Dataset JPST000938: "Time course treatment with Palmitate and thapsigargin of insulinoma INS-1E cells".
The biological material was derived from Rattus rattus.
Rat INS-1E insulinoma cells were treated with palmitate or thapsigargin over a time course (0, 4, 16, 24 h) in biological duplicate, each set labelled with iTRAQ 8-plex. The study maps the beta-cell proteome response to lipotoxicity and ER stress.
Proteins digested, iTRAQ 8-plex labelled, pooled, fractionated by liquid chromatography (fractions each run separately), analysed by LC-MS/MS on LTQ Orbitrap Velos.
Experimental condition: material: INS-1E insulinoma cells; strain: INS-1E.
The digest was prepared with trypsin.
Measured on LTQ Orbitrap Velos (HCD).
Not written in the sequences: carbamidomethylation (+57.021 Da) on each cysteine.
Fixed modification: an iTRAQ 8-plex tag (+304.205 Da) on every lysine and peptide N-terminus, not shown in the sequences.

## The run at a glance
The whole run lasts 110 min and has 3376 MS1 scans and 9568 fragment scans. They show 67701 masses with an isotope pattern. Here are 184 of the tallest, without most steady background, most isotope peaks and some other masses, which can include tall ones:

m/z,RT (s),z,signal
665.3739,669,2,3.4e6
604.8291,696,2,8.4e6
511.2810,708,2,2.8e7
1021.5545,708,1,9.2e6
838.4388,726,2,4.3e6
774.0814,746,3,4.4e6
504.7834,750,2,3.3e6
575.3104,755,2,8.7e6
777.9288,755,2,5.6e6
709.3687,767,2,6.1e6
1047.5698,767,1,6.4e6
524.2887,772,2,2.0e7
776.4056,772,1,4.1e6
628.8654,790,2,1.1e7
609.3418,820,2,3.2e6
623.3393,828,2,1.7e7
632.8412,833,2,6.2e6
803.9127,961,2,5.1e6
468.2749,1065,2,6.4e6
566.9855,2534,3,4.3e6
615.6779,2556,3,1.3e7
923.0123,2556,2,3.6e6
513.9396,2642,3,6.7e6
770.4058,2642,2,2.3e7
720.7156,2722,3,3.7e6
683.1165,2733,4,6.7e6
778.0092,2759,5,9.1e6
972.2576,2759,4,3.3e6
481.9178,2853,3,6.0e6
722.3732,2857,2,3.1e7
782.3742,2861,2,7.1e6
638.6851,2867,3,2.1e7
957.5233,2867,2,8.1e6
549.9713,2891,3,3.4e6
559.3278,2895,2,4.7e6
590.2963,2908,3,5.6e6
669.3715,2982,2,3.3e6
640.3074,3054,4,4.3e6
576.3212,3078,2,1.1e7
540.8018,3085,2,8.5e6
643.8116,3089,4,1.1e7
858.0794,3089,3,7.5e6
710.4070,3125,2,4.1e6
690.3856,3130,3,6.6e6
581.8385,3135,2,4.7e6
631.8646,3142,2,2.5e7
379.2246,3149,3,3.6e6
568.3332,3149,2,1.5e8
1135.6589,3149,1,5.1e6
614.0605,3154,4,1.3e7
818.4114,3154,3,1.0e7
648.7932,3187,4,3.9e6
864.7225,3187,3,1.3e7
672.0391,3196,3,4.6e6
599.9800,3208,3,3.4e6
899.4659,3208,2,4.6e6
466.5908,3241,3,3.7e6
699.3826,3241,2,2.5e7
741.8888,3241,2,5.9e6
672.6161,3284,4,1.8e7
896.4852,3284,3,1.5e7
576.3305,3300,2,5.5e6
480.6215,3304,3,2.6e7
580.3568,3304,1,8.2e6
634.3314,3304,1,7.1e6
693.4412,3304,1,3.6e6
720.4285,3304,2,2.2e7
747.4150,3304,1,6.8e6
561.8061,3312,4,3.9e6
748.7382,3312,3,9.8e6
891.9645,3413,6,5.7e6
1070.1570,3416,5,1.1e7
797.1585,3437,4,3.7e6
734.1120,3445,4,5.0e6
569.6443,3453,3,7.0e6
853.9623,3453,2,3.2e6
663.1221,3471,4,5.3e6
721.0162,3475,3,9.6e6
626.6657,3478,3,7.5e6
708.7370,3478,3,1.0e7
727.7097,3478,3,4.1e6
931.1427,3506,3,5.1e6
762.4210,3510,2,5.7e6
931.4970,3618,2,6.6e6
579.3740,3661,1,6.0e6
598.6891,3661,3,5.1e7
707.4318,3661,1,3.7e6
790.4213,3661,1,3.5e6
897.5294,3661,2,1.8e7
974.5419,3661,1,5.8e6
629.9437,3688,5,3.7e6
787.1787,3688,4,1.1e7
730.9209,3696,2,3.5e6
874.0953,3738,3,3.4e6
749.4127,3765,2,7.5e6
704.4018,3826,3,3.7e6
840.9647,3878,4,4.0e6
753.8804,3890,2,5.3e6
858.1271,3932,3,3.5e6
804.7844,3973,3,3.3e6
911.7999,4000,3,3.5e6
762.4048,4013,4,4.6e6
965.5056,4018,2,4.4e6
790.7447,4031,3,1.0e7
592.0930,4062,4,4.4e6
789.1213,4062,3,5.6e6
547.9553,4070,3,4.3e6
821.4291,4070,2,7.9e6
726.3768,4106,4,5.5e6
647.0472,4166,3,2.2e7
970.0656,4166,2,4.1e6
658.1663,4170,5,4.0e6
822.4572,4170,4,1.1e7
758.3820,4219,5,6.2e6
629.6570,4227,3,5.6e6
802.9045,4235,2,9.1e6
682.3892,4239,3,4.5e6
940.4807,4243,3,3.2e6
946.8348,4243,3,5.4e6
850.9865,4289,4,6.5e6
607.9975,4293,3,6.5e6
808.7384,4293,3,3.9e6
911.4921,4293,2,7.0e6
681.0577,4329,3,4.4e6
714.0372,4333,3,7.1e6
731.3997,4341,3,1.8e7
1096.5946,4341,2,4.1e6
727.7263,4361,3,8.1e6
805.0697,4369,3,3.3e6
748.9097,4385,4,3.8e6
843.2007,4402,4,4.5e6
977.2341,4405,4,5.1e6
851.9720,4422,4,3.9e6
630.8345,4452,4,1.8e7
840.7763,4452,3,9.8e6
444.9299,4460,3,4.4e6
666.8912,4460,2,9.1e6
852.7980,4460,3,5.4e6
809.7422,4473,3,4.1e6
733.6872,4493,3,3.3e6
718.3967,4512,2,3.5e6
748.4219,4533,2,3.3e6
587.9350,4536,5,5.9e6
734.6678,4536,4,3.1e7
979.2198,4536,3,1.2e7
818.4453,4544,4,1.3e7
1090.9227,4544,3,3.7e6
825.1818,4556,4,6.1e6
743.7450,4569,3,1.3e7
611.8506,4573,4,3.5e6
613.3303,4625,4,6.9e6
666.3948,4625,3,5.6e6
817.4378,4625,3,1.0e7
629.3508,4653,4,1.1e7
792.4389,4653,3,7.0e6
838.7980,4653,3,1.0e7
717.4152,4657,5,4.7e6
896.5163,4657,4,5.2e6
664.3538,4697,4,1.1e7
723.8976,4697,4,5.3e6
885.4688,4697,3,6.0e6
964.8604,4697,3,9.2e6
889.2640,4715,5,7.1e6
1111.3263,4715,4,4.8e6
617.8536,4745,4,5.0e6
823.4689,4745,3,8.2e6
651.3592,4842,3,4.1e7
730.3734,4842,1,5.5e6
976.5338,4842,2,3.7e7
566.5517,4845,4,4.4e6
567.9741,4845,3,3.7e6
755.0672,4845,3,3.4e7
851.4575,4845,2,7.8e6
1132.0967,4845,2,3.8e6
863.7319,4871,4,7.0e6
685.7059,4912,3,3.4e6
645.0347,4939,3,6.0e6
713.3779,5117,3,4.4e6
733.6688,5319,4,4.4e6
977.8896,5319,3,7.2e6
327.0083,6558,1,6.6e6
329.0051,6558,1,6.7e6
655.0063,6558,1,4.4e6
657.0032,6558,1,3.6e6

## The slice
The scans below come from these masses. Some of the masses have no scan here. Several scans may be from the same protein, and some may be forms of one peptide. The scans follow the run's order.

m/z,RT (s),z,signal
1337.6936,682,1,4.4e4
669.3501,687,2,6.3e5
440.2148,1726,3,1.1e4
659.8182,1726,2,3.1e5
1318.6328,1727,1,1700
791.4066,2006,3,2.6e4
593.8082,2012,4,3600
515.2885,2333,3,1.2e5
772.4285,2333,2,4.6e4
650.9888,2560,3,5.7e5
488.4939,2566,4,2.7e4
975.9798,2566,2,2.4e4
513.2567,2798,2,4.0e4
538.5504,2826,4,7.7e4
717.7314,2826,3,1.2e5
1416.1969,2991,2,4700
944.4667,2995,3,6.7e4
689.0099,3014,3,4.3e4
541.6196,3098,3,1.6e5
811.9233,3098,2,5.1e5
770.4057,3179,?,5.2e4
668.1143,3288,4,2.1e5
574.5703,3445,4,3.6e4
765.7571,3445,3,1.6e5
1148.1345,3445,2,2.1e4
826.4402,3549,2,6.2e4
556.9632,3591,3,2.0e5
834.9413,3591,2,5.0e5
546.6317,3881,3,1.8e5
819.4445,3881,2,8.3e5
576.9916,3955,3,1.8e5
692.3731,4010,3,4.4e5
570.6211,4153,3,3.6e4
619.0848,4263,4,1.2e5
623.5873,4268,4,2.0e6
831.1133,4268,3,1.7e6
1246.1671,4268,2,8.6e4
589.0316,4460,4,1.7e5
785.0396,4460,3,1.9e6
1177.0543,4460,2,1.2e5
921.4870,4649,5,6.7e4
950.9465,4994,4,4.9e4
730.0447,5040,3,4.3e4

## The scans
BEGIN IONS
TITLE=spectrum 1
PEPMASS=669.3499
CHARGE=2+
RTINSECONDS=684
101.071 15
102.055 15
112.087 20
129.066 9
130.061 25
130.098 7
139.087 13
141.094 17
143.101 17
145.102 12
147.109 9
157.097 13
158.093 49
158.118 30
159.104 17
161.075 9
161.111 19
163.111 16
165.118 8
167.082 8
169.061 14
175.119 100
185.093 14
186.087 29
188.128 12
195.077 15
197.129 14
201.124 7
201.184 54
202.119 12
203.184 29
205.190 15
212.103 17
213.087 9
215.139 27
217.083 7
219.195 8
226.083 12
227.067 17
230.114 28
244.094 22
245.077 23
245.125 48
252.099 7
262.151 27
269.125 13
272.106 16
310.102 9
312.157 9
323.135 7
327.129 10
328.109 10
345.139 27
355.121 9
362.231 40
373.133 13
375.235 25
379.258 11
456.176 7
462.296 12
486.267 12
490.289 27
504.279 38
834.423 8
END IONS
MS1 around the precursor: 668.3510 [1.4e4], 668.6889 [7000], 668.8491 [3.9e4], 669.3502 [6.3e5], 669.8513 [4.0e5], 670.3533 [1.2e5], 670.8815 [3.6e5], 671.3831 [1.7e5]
Match: GQTQDEISR
ID confidence: 99%
Fragment ions: imm. Q = 101.071; imm. E = 102.055; imm. R-NH3 = 112.087; y1-NH3 = 158.093; y1 = 175.119; y2-NH3 = 245.125; y2 = 262.151; int(TQD-H2O) = 327.129; int(TQD) = 345.139; int(QDE-H2O) = 355.121; b1 = 362.231; int(QDE) = 373.133; y3 = 375.235; a2 = 462.296; y4-H2O = 486.267; b2 = 490.289; y4 = 504.279; b5 = 834.423

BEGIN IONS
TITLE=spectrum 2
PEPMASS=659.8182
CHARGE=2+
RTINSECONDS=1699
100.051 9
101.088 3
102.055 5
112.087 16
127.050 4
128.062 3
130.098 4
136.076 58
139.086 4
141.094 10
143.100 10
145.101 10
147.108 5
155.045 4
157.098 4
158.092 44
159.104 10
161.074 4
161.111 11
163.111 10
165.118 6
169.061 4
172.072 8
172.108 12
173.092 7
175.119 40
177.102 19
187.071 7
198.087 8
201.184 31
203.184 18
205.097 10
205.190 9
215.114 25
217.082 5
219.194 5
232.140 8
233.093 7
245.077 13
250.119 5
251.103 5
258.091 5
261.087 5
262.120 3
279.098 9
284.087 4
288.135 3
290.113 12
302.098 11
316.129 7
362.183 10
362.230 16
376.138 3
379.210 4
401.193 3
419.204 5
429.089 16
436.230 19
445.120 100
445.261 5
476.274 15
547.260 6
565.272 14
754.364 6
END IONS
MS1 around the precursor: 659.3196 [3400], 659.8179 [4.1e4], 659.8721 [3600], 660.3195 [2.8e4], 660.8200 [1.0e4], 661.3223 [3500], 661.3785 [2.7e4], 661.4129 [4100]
Match: GNYDEGFGR
ID confidence: 99%
Fragment ions: imm. E = 102.055; imm. R-NH3 = 112.087; imm. Y = 136.076; y1-NH3 = 158.092; y1 = 175.119; y2-NH3 = 215.114; y2 = 232.140; int(GFG) = 262.120; int(DEG-H2O) = 284.087; int(DEG) = 302.098; y3-NH3 = 362.183; b1 = 362.230; y3 = 379.210; y4-NH3 = 419.204; y4 = 436.230; b2 = 476.274; y5-H2O = 547.260; y5 = 565.272; b4 = 754.364

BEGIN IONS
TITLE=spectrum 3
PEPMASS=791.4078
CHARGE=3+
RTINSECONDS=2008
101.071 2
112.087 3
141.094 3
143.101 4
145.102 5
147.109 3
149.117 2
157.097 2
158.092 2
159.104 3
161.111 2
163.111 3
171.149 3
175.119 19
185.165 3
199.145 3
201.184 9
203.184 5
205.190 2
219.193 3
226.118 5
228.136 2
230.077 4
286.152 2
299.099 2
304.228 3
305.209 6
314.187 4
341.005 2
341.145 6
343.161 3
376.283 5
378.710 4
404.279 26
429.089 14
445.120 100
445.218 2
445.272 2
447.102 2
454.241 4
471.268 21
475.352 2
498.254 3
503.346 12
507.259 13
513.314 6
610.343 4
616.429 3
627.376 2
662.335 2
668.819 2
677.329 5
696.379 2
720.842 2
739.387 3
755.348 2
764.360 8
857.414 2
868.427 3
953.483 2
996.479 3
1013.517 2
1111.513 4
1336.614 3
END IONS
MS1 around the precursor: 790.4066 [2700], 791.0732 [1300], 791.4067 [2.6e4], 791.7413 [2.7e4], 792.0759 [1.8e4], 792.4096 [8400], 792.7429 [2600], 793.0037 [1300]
Match: VVLNDSSPQDQEERPAQR
ID confidence: 99%
Fragment ions: imm. Q = 101.071; imm. R-NH3 = 112.087; y1-NH3 = 158.092; y1 = 175.119; int(PQ) = 226.118; int(LN) = 228.136; int(ND) = 230.077; y2-NH3 = 286.152; cleaved tag = 305.209; y5 2+ = 314.187; int(PQD) = 341.145; int(LND) = 343.161; a1 = 376.283; y6 2+ = 378.710; b1 = 404.279; y4-NH3 = 454.241; y4 = 471.268; a2 = 475.352; y8-H2O 2+ = 498.254; b2 = 503.346; y8 2+ = 507.259; y5-NH3 = 610.343; b3 = 616.429; y5 = 627.376; y11-NH3 2+ = 668.819; y11 2+ = 677.329; y12 2+ = 720.842; y6-NH3 = 739.387; y13-H2O 2+ = 755.348; y13 2+ = 764.360; y7-NH3 = 868.427; y8-NH3 = 996.479; y8 = 1013.517; y9-NH3 = 1111.513; y11-NH3 = 1336.614

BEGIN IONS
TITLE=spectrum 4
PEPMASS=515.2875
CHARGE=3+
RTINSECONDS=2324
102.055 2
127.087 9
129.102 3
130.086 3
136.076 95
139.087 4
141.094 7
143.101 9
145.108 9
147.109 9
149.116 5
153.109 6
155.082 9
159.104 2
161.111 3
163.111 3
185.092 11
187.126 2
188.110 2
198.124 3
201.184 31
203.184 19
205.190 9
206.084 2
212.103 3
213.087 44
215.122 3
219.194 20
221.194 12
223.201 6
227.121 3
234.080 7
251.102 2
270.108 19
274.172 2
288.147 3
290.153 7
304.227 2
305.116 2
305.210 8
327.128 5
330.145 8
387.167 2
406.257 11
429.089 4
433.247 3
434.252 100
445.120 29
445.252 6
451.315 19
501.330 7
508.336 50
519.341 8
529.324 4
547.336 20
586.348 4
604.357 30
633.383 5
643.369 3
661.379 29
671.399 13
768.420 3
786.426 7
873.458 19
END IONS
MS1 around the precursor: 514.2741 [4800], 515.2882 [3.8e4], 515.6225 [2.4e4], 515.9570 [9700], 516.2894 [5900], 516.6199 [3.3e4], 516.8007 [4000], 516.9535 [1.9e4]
Match: ELGGPDYGK
ID confidence: 99%
Fragment ions: imm. E = 102.055; int(GP-CO) = 127.087; imm. Y = 136.076; int(GP) = 155.082; int(PD-CO) = 185.092; int(GGP) = 212.103; int(PD) = 213.087; int(GPD) = 270.108; cleaved tag = 305.210; int(GGPD) = 327.128; a1 = 406.257; b1 = 434.252; y1 = 451.315; y2 = 508.336; a2 = 519.341; b2-H2O = 529.324; b2 = 547.336; b3-H2O = 586.348; b3 = 604.357; a4 = 633.383; b4-H2O = 643.369; b4 = 661.379; y3 = 671.399; y4-H2O = 768.420; y4 = 786.426; b6 = 873.458

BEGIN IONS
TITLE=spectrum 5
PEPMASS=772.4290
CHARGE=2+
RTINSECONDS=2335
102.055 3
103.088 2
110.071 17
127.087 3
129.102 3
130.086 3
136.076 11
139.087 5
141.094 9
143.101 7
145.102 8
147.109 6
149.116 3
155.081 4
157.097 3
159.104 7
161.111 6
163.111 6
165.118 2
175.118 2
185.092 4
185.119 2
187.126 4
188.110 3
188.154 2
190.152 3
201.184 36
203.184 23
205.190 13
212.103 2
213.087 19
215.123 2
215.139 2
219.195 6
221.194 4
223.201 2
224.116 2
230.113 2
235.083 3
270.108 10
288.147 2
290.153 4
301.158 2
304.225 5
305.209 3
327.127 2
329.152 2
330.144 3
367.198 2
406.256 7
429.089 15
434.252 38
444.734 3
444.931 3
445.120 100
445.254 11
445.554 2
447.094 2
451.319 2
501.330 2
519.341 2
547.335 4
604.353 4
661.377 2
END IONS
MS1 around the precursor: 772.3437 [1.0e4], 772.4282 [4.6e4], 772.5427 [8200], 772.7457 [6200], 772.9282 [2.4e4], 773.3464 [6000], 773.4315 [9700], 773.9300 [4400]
Same neutral mass as scan 4, at another charge and at about the same time. Recurring here: scan 4's b1, b2, b3, b4 and y1.
Match: ELGGPDYGK
ID confidence: 90%
Fragment ions: imm. E = 102.055; imm. Y = 136.076; cleaved tag = 305.209; a1 = 406.256; b1 = 434.252; y1 = 451.319; a2 = 519.341; b2 = 547.335; b3 = 604.353; b4 = 661.377

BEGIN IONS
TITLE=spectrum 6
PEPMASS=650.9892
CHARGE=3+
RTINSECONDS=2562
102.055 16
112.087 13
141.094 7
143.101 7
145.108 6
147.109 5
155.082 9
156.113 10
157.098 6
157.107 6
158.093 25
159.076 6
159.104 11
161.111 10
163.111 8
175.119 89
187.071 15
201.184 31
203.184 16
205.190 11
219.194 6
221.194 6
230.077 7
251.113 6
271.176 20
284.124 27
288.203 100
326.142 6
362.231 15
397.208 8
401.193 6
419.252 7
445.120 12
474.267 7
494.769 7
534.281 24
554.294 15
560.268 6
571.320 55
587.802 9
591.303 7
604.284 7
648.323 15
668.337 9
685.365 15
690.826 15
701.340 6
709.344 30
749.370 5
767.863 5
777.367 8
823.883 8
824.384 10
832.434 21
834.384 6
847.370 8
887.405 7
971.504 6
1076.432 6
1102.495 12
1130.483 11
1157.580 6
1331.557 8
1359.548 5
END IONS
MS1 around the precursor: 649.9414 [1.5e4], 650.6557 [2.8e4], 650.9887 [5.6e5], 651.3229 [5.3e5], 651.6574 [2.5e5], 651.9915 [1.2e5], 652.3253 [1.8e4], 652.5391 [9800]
Match: GGDGGEGERFNPGELR
ID confidence: 99%
Fragment ions: imm. E = 102.055; imm. R-NH3 = 112.087; int(PG) = 155.082; y1-H2O = 157.107; y1-NH3 = 158.093; int(GE-CO) = 159.076; y1 = 175.119; int(GE) = 187.071; int(GDG) = 230.077; y2-NH3 = 271.176; int(PGE) = 284.124; y2 = 288.203; b1 = 362.231; int(PGEL) = 397.208; b2 = 419.252; y4 = 474.267; y8 2+ = 494.769; b3 = 534.281; y5-NH3 = 554.294; b9 2+ = 560.268; y5 = 571.320; y10 2+ = 587.802; b4 = 591.303; b5 = 648.323; y6-NH3 = 668.337; y6 = 685.365; b11 2+ = 690.826; y13 2+ = 709.344; a6 = 749.370; b13 2+ = 767.863; b6 = 777.367; y7 = 832.434; b7 = 834.384; y8-NH3 = 971.504; b9-NH3 = 1102.495; y10-NH3 = 1157.580

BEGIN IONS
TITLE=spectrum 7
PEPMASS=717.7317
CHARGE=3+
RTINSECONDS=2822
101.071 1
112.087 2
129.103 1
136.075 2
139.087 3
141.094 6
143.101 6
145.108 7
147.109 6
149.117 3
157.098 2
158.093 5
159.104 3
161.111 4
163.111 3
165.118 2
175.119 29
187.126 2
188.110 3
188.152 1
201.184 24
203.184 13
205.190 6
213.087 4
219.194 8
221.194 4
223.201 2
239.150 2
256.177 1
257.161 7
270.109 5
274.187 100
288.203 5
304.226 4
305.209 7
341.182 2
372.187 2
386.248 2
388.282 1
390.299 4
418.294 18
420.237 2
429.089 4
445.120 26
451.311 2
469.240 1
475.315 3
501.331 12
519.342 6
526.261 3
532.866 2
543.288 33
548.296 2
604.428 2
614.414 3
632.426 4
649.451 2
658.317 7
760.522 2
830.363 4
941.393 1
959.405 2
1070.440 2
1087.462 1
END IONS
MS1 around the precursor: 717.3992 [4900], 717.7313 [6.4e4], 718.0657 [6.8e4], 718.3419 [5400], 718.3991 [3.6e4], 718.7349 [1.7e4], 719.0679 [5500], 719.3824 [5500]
Match: LTLKQEGDDGPDVR
ID confidence: 99%
Fragment ions: imm. Q = 101.071; imm. R-NH3 = 112.087; y1-NH3 = 158.093; y1 = 175.119; int(PD) = 213.087; y2-H2O = 256.177; y2-NH3 = 257.161; int(DGP) = 270.109; y2 = 274.187; cleaved tag = 305.209; y3-NH3 = 372.187; a1 = 390.299; b1 = 418.294; y4-NH3 = 469.240; b2-H2O = 501.331; b2 = 519.342; y5-NH3 = 526.261; b4 2+ = 532.866; y5 = 543.288; a3 = 604.428; b3-H2O = 614.414; b3 = 632.426; y6 = 658.317; y8 = 830.363; y9-H2O = 941.393; y9 = 959.405; y10-NH3 = 1070.440; y10 = 1087.462

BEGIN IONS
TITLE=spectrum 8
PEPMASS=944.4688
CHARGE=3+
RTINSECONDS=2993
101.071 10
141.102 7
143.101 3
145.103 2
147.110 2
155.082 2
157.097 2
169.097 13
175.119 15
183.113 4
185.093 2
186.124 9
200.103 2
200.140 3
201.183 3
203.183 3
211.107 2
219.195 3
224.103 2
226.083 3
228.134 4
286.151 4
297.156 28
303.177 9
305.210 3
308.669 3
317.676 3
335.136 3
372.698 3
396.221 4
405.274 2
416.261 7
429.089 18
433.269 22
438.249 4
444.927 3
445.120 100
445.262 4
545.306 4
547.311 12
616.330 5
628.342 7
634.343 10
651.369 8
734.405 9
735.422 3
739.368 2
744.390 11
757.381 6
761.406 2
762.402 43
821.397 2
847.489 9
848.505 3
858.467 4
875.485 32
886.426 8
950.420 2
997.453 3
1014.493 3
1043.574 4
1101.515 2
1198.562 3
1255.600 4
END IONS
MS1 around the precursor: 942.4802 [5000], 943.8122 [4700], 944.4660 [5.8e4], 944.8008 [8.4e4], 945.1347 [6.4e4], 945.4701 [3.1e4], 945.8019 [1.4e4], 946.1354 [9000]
Match: QNSQLPAQVQNGPSQEEM(+15.99)EIQR
ID confidence: 99%
Fragment ions: imm. Q = 101.071; y1 = 175.119; y2-NH3 = 286.151; int(PAQ) = 297.156; y2 = 303.177; cleaved tag = 305.210; int(PAQV) = 396.221; a1 = 405.274; y3 = 416.261; b1 = 433.269; y4 = 545.306; b2 = 547.311; b3-H2O = 616.330; y5-CH4SO = 628.342; b3 = 634.343; a4 = 734.405; b4-H2O = 744.390; y6-CH4SO = 757.381; b4 = 762.402; a5 = 847.489; a5 isotope = 848.505; b5-NH3 = 858.467; b5 = 875.485; y7-CH4SO = 886.426; y7 = 950.420; y8-CH4SO = 1014.493; b7 = 1043.574; y9-CH4SO = 1101.515; y10-CH4SO = 1198.562; y11-CH4SO = 1255.600

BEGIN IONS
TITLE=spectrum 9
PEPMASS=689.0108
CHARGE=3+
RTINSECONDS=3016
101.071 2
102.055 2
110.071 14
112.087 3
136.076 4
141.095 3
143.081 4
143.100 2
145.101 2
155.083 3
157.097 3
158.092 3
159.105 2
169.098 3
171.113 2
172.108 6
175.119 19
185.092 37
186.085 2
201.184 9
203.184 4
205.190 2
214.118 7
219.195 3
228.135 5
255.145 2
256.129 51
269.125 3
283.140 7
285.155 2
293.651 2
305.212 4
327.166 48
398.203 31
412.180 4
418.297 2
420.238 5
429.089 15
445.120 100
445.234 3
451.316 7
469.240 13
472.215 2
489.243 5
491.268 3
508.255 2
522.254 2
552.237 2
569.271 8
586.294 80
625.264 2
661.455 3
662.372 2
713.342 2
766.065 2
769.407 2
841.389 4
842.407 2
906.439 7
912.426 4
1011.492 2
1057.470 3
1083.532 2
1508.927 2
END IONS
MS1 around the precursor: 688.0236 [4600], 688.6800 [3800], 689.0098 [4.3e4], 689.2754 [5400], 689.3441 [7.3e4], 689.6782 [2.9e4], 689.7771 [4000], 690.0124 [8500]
Match: unidentified

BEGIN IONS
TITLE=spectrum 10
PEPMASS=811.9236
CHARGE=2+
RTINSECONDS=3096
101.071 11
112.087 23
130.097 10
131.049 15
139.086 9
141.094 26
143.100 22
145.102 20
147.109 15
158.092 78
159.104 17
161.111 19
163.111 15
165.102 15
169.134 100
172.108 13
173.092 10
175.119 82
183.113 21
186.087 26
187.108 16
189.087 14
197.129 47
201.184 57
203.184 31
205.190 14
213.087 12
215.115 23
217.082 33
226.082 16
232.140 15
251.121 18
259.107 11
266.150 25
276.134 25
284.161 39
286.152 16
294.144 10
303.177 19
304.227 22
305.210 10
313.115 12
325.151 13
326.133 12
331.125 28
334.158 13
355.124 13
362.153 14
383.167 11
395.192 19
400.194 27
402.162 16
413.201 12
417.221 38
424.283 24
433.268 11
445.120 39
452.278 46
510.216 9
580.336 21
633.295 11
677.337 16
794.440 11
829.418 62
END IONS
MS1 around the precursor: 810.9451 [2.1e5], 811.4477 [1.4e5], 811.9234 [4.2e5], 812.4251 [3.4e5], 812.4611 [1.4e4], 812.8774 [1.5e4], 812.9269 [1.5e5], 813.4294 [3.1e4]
Match: FQVDPVSENAGR
ID confidence: 99%
Fragment ions: imm. Q = 101.071; imm. R-NH3 = 112.087; y1-NH3 = 158.092; y1 = 175.119; y2-NH3 = 215.115; y2 = 232.140; int(PVS-H2O) = 266.150; int(PVS) = 284.161; y3-NH3 = 286.152; y3 = 303.177; cleaved tag = 305.210; int(SEN-H2O) = 313.115; int(SEN) = 331.125; y4-NH3 = 400.194; int(SENA) = 402.162; int(PVSE) = 413.201; y4 = 417.221; a1 = 424.283; b1 = 452.278; b2 = 580.336; y6 = 633.295; b4 = 794.440; y8 = 829.418

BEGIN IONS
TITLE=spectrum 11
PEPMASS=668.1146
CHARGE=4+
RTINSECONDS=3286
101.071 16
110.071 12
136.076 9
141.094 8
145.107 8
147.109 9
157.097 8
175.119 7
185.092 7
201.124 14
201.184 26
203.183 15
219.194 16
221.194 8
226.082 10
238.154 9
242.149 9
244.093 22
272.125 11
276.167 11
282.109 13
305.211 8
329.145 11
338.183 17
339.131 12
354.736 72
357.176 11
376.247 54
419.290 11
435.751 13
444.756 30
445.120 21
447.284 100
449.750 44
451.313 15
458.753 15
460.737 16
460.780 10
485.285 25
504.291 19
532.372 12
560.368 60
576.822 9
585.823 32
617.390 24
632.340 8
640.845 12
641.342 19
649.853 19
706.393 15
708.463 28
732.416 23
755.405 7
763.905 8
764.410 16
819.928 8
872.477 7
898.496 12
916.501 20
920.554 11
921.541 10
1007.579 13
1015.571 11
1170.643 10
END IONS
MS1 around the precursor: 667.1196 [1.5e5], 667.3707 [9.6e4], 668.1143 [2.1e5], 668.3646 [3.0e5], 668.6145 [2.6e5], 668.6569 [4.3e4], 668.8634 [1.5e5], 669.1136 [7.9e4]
Match: AAIGDT(-18.01)TVQDIQYSPDTRK
ID confidence: 45%
Alternatives: AAIGDTT(-18.01)VQDIQYSPDTRK (45%)
The doubt is over which residue is modified.
Fragment ions for the first candidate: imm. Q = 101.071; imm. Y = 136.076; int(T(-18.01)T-CO) = 157.097; int(T(-18.01)T) = 185.092; int(TV) = 201.124; int(IQ) = 242.149; int(QD) = 244.093; cleaved tag = 305.211; y3 2+ = 354.736; int(QDI) = 357.176; b1 = 376.247; a2 = 419.290; b2 = 447.284; y1 = 451.313; y5 2+ = 460.780; y6 2+ = 504.291; a3 = 532.372; b3 = 560.368; y7-H2O 2+ = 576.822; y7 2+ = 585.823; b4 = 617.390; y8-H2O 2+ = 640.845; y8-NH3 2+ = 641.342; y8 2+ = 649.853; y9 2+ = 706.393; y3 = 708.463; b5 = 732.416; y10 2+ = 763.905; b7-H2O = 898.496; b7 = 916.501; y6 = 1007.579; b8 = 1015.571; y7 = 1170.643

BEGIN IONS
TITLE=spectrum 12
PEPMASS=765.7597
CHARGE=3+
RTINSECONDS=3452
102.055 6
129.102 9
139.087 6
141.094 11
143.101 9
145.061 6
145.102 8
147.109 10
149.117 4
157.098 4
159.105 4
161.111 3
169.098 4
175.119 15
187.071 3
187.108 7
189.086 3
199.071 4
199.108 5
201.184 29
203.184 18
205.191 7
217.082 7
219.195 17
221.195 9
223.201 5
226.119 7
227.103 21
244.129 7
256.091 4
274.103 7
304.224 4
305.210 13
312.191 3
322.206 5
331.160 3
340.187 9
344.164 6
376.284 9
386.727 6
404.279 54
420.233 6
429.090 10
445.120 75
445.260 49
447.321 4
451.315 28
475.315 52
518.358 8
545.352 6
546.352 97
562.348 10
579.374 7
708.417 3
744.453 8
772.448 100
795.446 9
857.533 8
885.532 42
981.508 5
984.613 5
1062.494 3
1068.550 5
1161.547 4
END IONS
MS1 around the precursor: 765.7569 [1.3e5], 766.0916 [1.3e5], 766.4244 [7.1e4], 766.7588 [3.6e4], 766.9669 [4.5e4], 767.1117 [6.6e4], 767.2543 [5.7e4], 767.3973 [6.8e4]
Match: VAAPEIVSGVSGESEQK
ID confidence: 99%
Fragment ions: imm. E = 102.055; int(GV-CO) = 129.102; int(SG) = 145.061; int(GV) = 157.098; int(AP) = 169.098; int(GE) = 187.071; int(VS) = 187.108; int(ES-CO) = 189.086; int(ES-H2O) = 199.071; int(PE-CO) = 199.108; int(ES) = 217.082; int(VSG-H2O) = 226.119; int(PE) = 227.103; int(VSG) = 244.129; int(SGE-H2O) = 256.091; int(SGE) = 274.103; cleaved tag = 305.210; int(SGVS) = 331.160; int(PEI) = 340.187; a1 = 376.284; b1 = 404.279; a2 = 447.321; y1 = 451.315; b2 = 475.315; a3 = 518.358; b3 = 546.352; y2-NH3 = 562.348; y2 = 579.374; y3 = 708.417; a5 = 744.453; b5 = 772.448; y4 = 795.446; a6 = 857.533; b6 = 885.532; y6 = 981.508; y7 = 1068.550

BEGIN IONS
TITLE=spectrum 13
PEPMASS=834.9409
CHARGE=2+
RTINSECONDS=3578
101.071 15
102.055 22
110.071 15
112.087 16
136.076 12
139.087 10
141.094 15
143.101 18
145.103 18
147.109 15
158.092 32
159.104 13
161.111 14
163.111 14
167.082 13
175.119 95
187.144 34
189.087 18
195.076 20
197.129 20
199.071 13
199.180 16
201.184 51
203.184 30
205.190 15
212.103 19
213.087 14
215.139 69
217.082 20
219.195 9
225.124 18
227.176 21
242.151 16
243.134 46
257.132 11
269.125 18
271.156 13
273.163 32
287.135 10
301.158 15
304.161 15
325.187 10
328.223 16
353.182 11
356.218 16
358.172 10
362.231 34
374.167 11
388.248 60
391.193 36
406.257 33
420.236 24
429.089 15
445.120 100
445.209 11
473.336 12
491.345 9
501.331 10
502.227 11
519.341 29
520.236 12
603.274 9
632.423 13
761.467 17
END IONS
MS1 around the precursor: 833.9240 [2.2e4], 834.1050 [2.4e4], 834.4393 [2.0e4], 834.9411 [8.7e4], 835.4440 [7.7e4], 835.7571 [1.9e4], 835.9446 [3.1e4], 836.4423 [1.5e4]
Match: TLLELQM(+15.99)ESER
ID confidence: 99%
Fragment ions: imm. Q = 101.071; imm. E = 102.055; imm. R-NH3 = 112.087; y1-NH3 = 158.092; y1 = 175.119; y2-NH3 = 287.135; y2 = 304.161; int(LLE) = 356.218; y3-NH3 = 374.167; y3 = 391.193; b1 = 406.257; a2 = 491.345; b2-H2O = 501.331; y4-H2O = 502.227; b2 = 519.341; y4 = 520.236; y5-CH4SO = 603.274; b3 = 632.423; b4 = 761.467

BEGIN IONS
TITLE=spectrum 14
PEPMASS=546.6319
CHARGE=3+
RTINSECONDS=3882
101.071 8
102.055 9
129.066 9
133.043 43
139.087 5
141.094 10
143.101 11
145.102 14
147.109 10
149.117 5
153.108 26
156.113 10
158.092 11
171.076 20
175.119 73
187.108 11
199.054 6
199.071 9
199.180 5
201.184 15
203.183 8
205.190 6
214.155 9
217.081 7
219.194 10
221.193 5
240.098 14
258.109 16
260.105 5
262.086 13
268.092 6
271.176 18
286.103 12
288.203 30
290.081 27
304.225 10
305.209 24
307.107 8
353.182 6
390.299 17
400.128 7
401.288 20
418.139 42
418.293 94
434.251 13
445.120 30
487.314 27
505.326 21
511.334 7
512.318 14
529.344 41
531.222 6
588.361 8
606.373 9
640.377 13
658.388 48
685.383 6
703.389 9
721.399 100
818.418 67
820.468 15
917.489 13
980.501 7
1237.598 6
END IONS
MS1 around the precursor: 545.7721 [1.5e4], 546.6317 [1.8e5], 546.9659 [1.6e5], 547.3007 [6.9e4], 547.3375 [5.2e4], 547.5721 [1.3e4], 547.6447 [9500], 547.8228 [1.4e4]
Match: LSTDVCEQILR
ID confidence: 99%
Fragment ions: imm. Q = 101.071; imm. E = 102.055; imm. C(cam) = 133.043; y1-NH3 = 158.092; y1 = 175.119; int(TD-H2O) = 199.071; int(TD) = 217.081; int(EQ-H2O) = 240.098; int(EQ) = 258.109; int(VC) = 260.105; int(CE-CO) = 262.086; y2-NH3 = 271.176; y2 = 288.203; int(CE) = 290.081; cleaved tag = 305.209; a1 = 390.299; int(CEQ-H2O) = 400.128; y3 = 401.288; int(CEQ) = 418.139; b1 = 418.293; b2-H2O = 487.314; b2 = 505.326; y4-H2O = 511.334; y4-NH3 = 512.318; y4 = 529.344; int(CEQI) = 531.222; b3-H2O = 588.361; b3 = 606.373; y5-H2O = 640.377; y5 = 658.388; b4-H2O = 703.389; b4 = 721.399; y6 = 818.418; b5 = 820.468; y7 = 917.489; b6 = 980.501; b8 = 1237.598

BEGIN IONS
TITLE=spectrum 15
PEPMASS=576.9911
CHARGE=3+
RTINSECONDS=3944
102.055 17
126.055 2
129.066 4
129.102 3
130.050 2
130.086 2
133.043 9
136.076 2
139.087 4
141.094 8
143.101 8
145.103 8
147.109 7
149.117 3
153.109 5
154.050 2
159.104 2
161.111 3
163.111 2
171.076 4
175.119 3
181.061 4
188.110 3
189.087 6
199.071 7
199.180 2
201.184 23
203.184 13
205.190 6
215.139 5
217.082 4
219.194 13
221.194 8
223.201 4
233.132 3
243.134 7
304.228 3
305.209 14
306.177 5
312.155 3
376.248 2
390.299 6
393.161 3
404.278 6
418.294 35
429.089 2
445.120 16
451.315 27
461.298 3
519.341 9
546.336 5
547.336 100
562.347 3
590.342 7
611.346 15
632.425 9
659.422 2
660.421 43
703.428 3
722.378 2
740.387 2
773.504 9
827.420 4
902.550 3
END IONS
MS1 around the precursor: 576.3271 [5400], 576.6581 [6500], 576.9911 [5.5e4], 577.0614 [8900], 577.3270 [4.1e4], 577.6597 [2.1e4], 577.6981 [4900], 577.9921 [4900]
Match: IEILESECK
ID confidence: 99%
Fragment ions: imm. E = 102.055; imm. C(cam) = 133.043; int(ES-CO) = 189.087; int(ES-H2O) = 199.071; int(EI-CO) = 215.139; int(ES) = 217.082; int(EI) = 243.134; cleaved tag = 305.209; y2 2+ = 306.177; a1 = 390.299; b1 = 418.294; y1 = 451.315; a2 = 519.341; b2 = 547.336; y2 = 611.346; a3 = 632.425; b3 = 660.421; y3-H2O = 722.378; y3 = 740.387; b4 = 773.504; y4 = 827.420; b5 = 902.550

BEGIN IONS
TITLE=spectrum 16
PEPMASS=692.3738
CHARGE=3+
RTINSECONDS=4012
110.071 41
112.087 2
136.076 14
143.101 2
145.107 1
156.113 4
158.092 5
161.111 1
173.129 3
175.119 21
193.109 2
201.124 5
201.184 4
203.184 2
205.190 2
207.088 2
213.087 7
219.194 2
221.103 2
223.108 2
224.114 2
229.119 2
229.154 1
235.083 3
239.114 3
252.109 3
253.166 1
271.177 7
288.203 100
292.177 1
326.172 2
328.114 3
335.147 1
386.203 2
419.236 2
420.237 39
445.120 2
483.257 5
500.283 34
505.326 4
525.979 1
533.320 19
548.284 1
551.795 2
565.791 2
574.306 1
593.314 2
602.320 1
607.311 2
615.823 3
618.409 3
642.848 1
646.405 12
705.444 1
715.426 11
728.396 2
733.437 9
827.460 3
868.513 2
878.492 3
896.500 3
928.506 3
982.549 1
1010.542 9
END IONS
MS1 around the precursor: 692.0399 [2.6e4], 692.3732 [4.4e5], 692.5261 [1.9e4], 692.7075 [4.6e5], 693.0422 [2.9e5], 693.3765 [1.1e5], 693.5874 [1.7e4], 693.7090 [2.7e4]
Match: DLLSYNHTVLDPDLR
ID confidence: 99%
Fragment ions: imm. H = 110.071; imm. R-NH3 = 112.087; imm. Y = 136.076; y1-NH3 = 158.092; int(LS-CO) = 173.129; y1 = 175.119; y3-H2O 2+ = 193.109; int(LS) = 201.124; int(DP) = 213.087; int(HT-H2O) = 221.103; int(NH-CO) = 224.114; int(LD) = 229.119; int(HT) = 239.114; int(NH) = 252.109; y2-NH3 = 271.177; y2 = 288.203; int(LDP) = 326.172; int(DPD) = 328.114; y3-NH3 = 386.203; b1 = 420.237; y4-NH3 = 483.257; y4 = 500.283; a2 = 505.326; b2 = 533.320; b7-NH3 2+ = 565.791; b7 2+ = 574.306; b8-H2O 2+ = 615.823; a3 = 618.409; b3 = 646.405; a4 = 705.444; b4-H2O = 715.426; y6 = 728.396; b4 = 733.437; y7 = 827.460; a5 = 868.513; b5-H2O = 878.492; b5 = 896.500; y8 = 928.506; a6 = 982.549; b6 = 1010.542

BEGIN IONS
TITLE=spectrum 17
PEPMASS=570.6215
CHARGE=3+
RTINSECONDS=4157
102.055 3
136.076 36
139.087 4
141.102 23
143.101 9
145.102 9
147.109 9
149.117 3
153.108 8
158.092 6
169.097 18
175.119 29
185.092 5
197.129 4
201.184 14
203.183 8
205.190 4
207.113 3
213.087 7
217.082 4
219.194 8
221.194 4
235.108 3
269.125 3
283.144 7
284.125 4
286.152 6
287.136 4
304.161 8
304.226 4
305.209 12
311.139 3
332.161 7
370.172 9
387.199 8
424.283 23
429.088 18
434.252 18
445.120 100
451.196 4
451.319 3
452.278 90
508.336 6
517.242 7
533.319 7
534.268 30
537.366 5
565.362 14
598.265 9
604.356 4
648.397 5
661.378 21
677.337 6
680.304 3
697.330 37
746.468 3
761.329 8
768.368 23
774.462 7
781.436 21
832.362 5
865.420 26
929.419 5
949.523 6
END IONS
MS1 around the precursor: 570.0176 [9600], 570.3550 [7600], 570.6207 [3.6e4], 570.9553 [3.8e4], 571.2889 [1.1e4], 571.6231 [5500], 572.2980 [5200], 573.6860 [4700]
Match: FITDPAYFM(+15.99)ER
ID confidence: 99%
Fragment ions: imm. E = 102.055; imm. Y = 136.076; y1-NH3 = 158.092; y1 = 175.119; int(DPA) = 284.125; y2-H2O = 286.152; y2-NH3 = 287.136; y2 = 304.161; cleaved tag = 305.209; int(PAY) = 332.161; y3-CH4SO = 387.199; a1 = 424.283; y3 = 451.196; b1 = 452.278; y4-CH4SO = 534.268; a2 = 537.366; b2 = 565.362; y4 = 598.265; b3-H2O = 648.397; y5-CH4SO = 697.330; y5 = 761.329; y6-CH4SO = 768.368; b4 = 781.436; y6 = 832.362; y7-CH4SO = 865.420; y7 = 929.419; b6 = 949.523

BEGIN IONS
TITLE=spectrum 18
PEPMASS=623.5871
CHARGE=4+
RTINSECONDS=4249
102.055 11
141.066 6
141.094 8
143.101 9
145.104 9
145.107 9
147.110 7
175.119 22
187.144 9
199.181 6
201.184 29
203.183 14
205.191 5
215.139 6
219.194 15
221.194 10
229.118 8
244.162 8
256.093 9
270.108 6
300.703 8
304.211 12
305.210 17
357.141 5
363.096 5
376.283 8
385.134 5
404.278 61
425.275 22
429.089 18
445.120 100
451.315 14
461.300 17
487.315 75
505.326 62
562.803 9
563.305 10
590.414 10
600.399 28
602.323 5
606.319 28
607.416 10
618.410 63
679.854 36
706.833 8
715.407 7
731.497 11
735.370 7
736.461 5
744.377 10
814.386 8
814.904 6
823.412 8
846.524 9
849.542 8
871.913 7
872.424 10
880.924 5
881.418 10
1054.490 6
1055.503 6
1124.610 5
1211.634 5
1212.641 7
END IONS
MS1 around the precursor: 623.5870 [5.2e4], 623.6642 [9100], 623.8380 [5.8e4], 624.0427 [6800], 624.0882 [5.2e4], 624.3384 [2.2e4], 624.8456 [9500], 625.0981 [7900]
Match: VTLLDGTEFSCDLEKR
ID confidence: 99%
Fragment ions: imm. E = 102.055; y1 = 175.119; int(TL-CO) = 187.144; int(TL) = 215.139; int(LD) = 229.118; y2 2+ = 304.211; cleaved tag = 305.210; int(SCD) = 363.096; a1 = 376.283; b1 = 404.278; y4 2+ = 425.275; b2-H2O = 487.315; b2 = 505.326; y6 2+ = 562.803; y6 2+ isotope = 563.305; a3 = 590.414; b3-H2O = 600.399; y7 2+ = 606.319; y2 = 607.416; b3 = 618.410; y8 2+ = 679.854; b4 = 731.497; y9-H2O 2+ = 735.370; y3 = 736.461; y9 2+ = 744.377; y11-NH3 2+ = 814.904; y11 2+ = 823.412; b5 = 846.524; y4 = 849.542; y12-H2O 2+ = 871.913; y12-NH3 2+ = 872.424; y12 2+ = 880.924; y12 2+ isotope = 881.418; y6 = 1124.610; y7 = 1211.634; y7 isotope = 1212.641

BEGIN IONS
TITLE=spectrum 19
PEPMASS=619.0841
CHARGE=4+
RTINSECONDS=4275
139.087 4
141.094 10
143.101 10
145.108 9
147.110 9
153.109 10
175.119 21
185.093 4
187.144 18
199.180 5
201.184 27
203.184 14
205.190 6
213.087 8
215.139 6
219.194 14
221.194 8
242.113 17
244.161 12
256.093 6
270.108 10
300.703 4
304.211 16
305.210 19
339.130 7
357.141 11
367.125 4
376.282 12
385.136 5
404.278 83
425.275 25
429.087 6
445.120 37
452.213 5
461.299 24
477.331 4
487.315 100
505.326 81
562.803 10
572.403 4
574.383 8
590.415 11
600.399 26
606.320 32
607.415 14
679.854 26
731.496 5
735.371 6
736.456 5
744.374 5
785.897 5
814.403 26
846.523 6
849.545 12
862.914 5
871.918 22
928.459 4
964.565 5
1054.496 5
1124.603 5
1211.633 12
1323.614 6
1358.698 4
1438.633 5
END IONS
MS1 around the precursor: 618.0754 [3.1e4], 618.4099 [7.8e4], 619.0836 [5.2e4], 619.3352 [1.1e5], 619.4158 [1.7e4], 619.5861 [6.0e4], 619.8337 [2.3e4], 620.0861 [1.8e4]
Compared with scan 18, the neutral mass is about 18.01 Da lighter. Recurring here: that scan's y4, y4 2+, y6, y6 2+, y7, y7 2+, y8 2+ and y9 2+. Shifted by that mass, divided by the ion's charge: scan 18's y11 2+ to 814.403, y12 2+ to 871.918.
Match: VTLLDGT(-18.01)EFSCDLEKR
ID confidence: 70%
Alternatives: VTLLDGTE(-18.01)FSCDLEKR (15%)
The doubt is over which residue is modified.
Fragment ions for the first candidate: y1 = 175.119; int(T(-18.01)E-CO) = 185.093; int(TL-CO) = 187.144; int(T(-18.01)E) = 213.087; int(TL) = 215.139; int(DGT(-18.01)) = 256.093; int(GT(-18.01)E) = 270.108; y2 2+ = 304.211; cleaved tag = 305.210; a1 = 376.282; int(DGT(-18.01)E) = 385.136; b1 = 404.278; y4 2+ = 425.275; a2 = 477.331; b2-H2O = 487.315; b2 = 505.326; y6 2+ = 562.803; a3 = 590.415; b3-H2O = 600.399; y7 2+ = 606.320; y2 = 607.415; y8 2+ = 679.854; b4 = 731.496; y9-H2O 2+ = 735.371; y3 = 736.456; y9 2+ = 744.374; y10 2+ = 785.897; y11 2+ = 814.403; b5 = 846.523; y4 = 849.545; y12-H2O 2+ = 862.914; y12 2+ = 871.918; y13 2+ = 928.459; y5 = 964.565; y6 = 1124.603; y7 = 1211.633; y8 = 1358.698

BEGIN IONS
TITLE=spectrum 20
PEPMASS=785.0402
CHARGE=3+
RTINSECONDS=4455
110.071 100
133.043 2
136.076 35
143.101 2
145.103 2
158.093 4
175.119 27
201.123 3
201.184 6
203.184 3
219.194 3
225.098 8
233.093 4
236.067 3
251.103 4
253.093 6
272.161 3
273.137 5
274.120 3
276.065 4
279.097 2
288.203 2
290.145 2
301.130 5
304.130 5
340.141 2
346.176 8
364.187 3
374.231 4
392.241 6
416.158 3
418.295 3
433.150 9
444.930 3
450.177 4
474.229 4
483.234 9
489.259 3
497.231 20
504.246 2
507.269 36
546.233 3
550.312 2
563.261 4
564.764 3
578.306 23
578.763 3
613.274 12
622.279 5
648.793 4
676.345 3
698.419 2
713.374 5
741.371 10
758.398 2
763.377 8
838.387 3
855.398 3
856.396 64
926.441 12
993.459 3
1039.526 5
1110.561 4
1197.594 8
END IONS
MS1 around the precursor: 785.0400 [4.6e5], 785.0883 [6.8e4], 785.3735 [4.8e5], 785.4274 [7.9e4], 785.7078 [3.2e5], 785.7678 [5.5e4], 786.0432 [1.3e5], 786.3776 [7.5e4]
Match: SDAYDHYSAIYSLLCDR
ID confidence: 99%
Fragment ions: imm. H = 110.071; imm. C(cam) = 133.043; imm. Y = 136.076; y1-NH3 = 158.093; y1 = 175.119; int(SL) = 201.123; int(DH-CO) = 225.098; int(YS-H2O) = 233.093; int(YS) = 251.103; int(DH) = 253.093; int(SAI) = 272.161; int(HY-CO) = 273.137; int(LC) = 274.120; int(CD) = 276.065; int(YD) = 279.097; y2 = 290.145; int(HY) = 301.130; int(IYS-H2O) = 346.176; int(IYS) = 364.187; b1 = 392.241; int(YDH) = 416.158; y3-NH3 = 433.150; y3 = 450.177; b2-H2O = 489.259; b6 2+ = 497.231; b2 = 507.269; y4-NH3 = 546.233; a3 = 550.312; y4 = 563.261; b3 = 578.306; b7 2+ = 578.763; b8-H2O 2+ = 613.274; b8 2+ = 622.279; b9-H2O 2+ = 648.793; y5 = 676.345; a4 = 713.374; b4 = 741.371; y6 = 763.377; b5-H2O = 838.387; b5 = 856.396; y7 = 926.441; b6 = 993.459; y8 = 1039.526; y9 = 1110.561; y10 = 1197.594

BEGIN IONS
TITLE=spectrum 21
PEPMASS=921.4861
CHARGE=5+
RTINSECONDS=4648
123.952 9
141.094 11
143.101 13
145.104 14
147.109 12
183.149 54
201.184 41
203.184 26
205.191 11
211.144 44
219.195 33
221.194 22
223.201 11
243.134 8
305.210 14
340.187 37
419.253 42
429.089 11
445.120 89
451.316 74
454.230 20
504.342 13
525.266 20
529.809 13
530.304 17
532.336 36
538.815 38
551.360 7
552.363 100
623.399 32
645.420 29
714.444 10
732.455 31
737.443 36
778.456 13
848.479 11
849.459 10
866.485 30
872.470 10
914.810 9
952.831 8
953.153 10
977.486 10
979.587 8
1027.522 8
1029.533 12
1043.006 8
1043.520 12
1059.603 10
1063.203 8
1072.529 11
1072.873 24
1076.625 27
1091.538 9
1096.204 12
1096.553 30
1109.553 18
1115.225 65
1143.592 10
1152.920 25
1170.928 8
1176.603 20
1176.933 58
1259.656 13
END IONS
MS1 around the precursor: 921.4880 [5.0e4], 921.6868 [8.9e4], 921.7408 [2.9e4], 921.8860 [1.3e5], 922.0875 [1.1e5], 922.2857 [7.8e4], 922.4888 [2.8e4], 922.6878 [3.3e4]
Match: NIISPPW(+31.99)DFRDFEVEKQNTEEAGLAPLENATK
ID confidence: 85%
Fragment ions: int(PL-CO) = 183.149; int(PL) = 211.144; int(LE) = 243.134; cleaved tag = 305.210; int(PLE) = 340.187; b1 = 419.253; y1 = 451.316; int(PLEN) = 454.230; a2 = 504.342; int(PLENA) = 525.266; y7-H2O 2+ = 529.809; y7-NH3 2+ = 530.304; b2 = 532.336; y7 2+ = 538.815; y2 = 552.363; y3 = 623.399; b3 = 645.420; b4-H2O = 714.444; b4 = 732.455; y4 = 737.443; y5-H2O = 848.479; y5-NH3 = 849.459; y5 = 866.485; b17 3+ = 914.810; b18 3+ = 952.831; b18 3+ isotope = 953.153; b13 2+ = 977.486; y6 = 979.587; b20 3+ = 1029.533; y7-NH3 = 1059.603; b21 3+ = 1072.529; b21 3+ isotope = 1072.873; y7 = 1076.625; b15 2+ = 1091.538; b22 3+ = 1096.204; b22 3+ isotope = 1096.553; b23 3+ = 1115.225; b24 3+ = 1152.920; b25 3+ = 1176.603; b25 3+ isotope = 1176.933; b8 = 1259.656

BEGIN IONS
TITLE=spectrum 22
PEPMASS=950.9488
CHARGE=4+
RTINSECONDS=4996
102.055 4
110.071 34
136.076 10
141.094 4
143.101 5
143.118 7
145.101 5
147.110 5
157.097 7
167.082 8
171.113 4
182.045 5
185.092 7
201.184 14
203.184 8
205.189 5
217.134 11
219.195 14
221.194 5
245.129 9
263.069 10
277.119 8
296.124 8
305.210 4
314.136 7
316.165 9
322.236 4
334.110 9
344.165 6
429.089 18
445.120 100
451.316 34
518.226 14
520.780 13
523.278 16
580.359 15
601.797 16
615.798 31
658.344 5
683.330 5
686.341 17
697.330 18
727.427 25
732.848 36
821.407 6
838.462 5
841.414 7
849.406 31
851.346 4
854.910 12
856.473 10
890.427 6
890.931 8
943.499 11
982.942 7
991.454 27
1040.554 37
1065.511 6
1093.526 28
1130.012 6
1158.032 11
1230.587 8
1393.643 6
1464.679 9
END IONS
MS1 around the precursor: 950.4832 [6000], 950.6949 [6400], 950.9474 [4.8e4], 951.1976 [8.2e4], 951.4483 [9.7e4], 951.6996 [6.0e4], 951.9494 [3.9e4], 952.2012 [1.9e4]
Match: W(+31.99)YYPFHYAPFASDFEGIADM(+15.99)PSEFEK
ID confidence: 90%
Fragment ions: imm. E = 102.055; imm. H = 110.071; imm. Y = 136.076; int(GI-CO) = 143.118; int(PS-CO) = 157.097; int(PS-H2O) = 167.082; int(GI) = 171.113; int(PS) = 185.092; int(PF-CO) = 217.134; int(PF) = 245.129; int(DM(+15.99)) = 263.069; int(FE) = 277.119; int(PSE-H2O) = 296.124; cleaved tag = 305.210; int(PSE) = 314.136; int(APF) = 316.165; int(ADM(+15.99)) = 334.110; y1 = 451.316; int(PFASD) = 518.226; y6 2+ = 520.780; b1 = 523.278; y2 = 580.359; b6 2+ = 615.798; a2 = 658.344; b2 = 686.341; b7 2+ = 697.330; y3 = 727.427; b8 2+ = 732.848; a3 = 821.407; y4-H2O = 838.462; b3 = 849.406; b10 2+ = 854.910; y4 = 856.473; b11 2+ = 890.427; b11 2+ isotope = 890.931; y5 = 943.499; b13 2+ = 991.454; y6 = 1040.554; b5 = 1093.526; b16 2+ = 1158.032; b6 = 1230.587; b7 = 1393.643; b8 = 1464.679

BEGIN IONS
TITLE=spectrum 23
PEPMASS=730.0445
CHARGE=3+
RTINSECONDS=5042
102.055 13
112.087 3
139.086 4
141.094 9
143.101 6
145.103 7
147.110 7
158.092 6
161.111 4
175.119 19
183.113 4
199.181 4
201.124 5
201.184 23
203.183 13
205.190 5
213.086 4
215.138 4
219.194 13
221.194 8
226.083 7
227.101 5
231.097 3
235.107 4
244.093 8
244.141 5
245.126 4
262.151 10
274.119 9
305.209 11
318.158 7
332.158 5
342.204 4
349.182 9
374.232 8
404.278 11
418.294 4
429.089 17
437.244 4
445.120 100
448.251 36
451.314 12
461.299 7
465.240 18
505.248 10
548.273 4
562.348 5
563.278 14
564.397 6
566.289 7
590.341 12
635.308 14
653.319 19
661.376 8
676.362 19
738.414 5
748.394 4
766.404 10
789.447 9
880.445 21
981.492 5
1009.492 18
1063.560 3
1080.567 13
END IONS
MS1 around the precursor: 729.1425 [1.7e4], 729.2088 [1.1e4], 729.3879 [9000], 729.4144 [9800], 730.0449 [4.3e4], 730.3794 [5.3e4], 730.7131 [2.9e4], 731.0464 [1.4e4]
Match: CTSLNEVGSFLIDVSSR
ID confidence: 99%
Fragment ions: imm. E = 102.055; imm. R-NH3 = 112.087; y1-NH3 = 158.092; y1 = 175.119; int(SL-H2O) = 183.113; int(SL) = 201.124; int(NE-H2O) = 226.083; int(SF) = 235.107; int(NE) = 244.093; y2-H2O = 244.141; y2-NH3 = 245.126; y2 = 262.151; cleaved tag = 305.209; y3-NH3 = 332.158; int(LID) = 342.204; y3 = 349.182; a1 = 437.244; y4 = 448.251; b1 = 465.240; b2-H2O = 548.273; y5 = 563.278; b2 = 566.289; b3-H2O = 635.308; b3 = 653.319; y6 = 676.362; a4 = 738.414; b4-H2O = 748.394; b4 = 766.404; y7 = 789.447; b5 = 880.445; a6 = 981.492; b6 = 1009.492; y10 = 1080.567

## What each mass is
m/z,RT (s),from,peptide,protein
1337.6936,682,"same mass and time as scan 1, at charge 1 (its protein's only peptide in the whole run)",GQTQDEISR,Khdc4 (rests on one peptide)
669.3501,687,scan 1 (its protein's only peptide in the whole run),GQTQDEISR,Khdc4 (rests on one peptide)
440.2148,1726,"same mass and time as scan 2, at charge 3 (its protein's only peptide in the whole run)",GNYDEGFGR,Limd2 (rests on one peptide)
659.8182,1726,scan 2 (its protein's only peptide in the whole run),GNYDEGFGR,Limd2 (rests on one peptide)
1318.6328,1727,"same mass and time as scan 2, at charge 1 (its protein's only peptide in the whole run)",GNYDEGFGR,Limd2 (rests on one peptide)
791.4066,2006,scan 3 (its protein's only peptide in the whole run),VVLNDSSPQDQEERPAQR,Traf3ip2 (rests on one peptide)
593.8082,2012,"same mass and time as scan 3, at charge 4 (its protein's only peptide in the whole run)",VVLNDSSPQDQEERPAQR,Traf3ip2 (rests on one peptide)
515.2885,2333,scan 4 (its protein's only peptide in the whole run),ELGGPDYGK,Isy1 (rests on one peptide)
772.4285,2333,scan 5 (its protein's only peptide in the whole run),ELGGPDYGK,Isy1 (rests on one peptide)
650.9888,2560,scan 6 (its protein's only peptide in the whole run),GGDGGEGERFNPGELR,Tcerg1 (rests on one peptide)
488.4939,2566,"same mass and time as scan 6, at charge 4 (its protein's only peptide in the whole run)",GGDGGEGERFNPGELR,Tcerg1 (rests on one peptide)
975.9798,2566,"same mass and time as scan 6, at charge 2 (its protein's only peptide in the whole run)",GGDGGEGERFNPGELR,Tcerg1 (rests on one peptide)
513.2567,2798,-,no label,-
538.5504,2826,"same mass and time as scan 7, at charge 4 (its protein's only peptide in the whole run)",LTLKQEGDDGPDVR,Rapgef1 (rests on one peptide)
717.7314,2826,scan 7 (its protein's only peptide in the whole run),LTLKQEGDDGPDVR,Rapgef1 (rests on one peptide)
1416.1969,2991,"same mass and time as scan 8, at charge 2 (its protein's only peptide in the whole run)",QNSQLPAQVQNGPSQEEM(+15.99)EIQR,Enah (rests on one peptide)
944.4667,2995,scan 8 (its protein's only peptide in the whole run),QNSQLPAQVQNGPSQEEM(+15.99)EIQR,Enah (rests on one peptide)
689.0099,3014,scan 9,no label,-
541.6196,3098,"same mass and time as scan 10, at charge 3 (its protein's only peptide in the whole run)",FQVDPVSENAGR,Slc12a2 (rests on one peptide)
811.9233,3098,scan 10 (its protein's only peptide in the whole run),FQVDPVSENAGR,Slc12a2 (rests on one peptide)
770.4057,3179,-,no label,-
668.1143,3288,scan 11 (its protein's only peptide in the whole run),AAIGDT(-18.01)TVQDIQYSPDTRK (site uncertain),Pbld (rests on one peptide)
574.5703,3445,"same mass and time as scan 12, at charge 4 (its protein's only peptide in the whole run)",VAAPEIVSGVSGESEQK,Nvl (rests on one peptide)
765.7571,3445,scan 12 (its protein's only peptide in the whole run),VAAPEIVSGVSGESEQK,Nvl (rests on one peptide)
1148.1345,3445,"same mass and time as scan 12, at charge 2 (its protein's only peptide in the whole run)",VAAPEIVSGVSGESEQK,Nvl (rests on one peptide)
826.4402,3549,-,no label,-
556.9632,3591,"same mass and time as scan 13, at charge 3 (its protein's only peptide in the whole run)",TLLELQM(+15.99)ESER,Gigyf1 (rests on one peptide)
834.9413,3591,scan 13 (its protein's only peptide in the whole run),TLLELQM(+15.99)ESER,Gigyf1 (rests on one peptide)
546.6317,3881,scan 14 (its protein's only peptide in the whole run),LSTDVCEQILR,Carmil1 (rests on one peptide)
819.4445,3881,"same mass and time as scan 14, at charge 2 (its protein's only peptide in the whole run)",LSTDVCEQILR,Carmil1 (rests on one peptide)
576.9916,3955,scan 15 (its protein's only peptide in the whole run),IEILESECK,Hook1 (rests on one peptide)
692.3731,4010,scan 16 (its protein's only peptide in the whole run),DLLSYNHTVLDPDLR,Sdad1 (rests on one peptide)
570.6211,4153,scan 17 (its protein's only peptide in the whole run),FITDPAYFM(+15.99)ER,Hap1 (rests on one peptide)
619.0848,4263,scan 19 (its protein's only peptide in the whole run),VTLLDGT(-18.01)EFSCDLEKR (site uncertain),Epb41l2 (rests on one peptide)
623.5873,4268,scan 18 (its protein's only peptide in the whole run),VTLLDGTEFSCDLEKR,Epb41l2 (rests on one peptide)
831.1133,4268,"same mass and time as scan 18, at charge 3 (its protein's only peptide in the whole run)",VTLLDGTEFSCDLEKR,Epb41l2 (rests on one peptide)
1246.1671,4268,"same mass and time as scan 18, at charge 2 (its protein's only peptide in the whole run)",VTLLDGTEFSCDLEKR,Epb41l2 (rests on one peptide)
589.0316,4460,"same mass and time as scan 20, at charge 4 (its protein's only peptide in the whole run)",SDAYDHYSAIYSLLCDR,Sik3 (rests on one peptide)
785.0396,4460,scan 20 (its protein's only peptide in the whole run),SDAYDHYSAIYSLLCDR,Sik3 (rests on one peptide)
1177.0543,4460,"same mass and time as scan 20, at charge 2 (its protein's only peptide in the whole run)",SDAYDHYSAIYSLLCDR,Sik3 (rests on one peptide)
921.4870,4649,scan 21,NIISPPW(+31.99)DFRDFEVEKQNTEEAGLAPLENATK,Cdc16
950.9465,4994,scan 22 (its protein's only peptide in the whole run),W(+31.99)YYPFHYAPFASDFEGIADM(+15.99)PSEFEK,Xrn2 (rests on one peptide)
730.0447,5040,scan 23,CTSLNEVGSFLIDVSSR,Syne2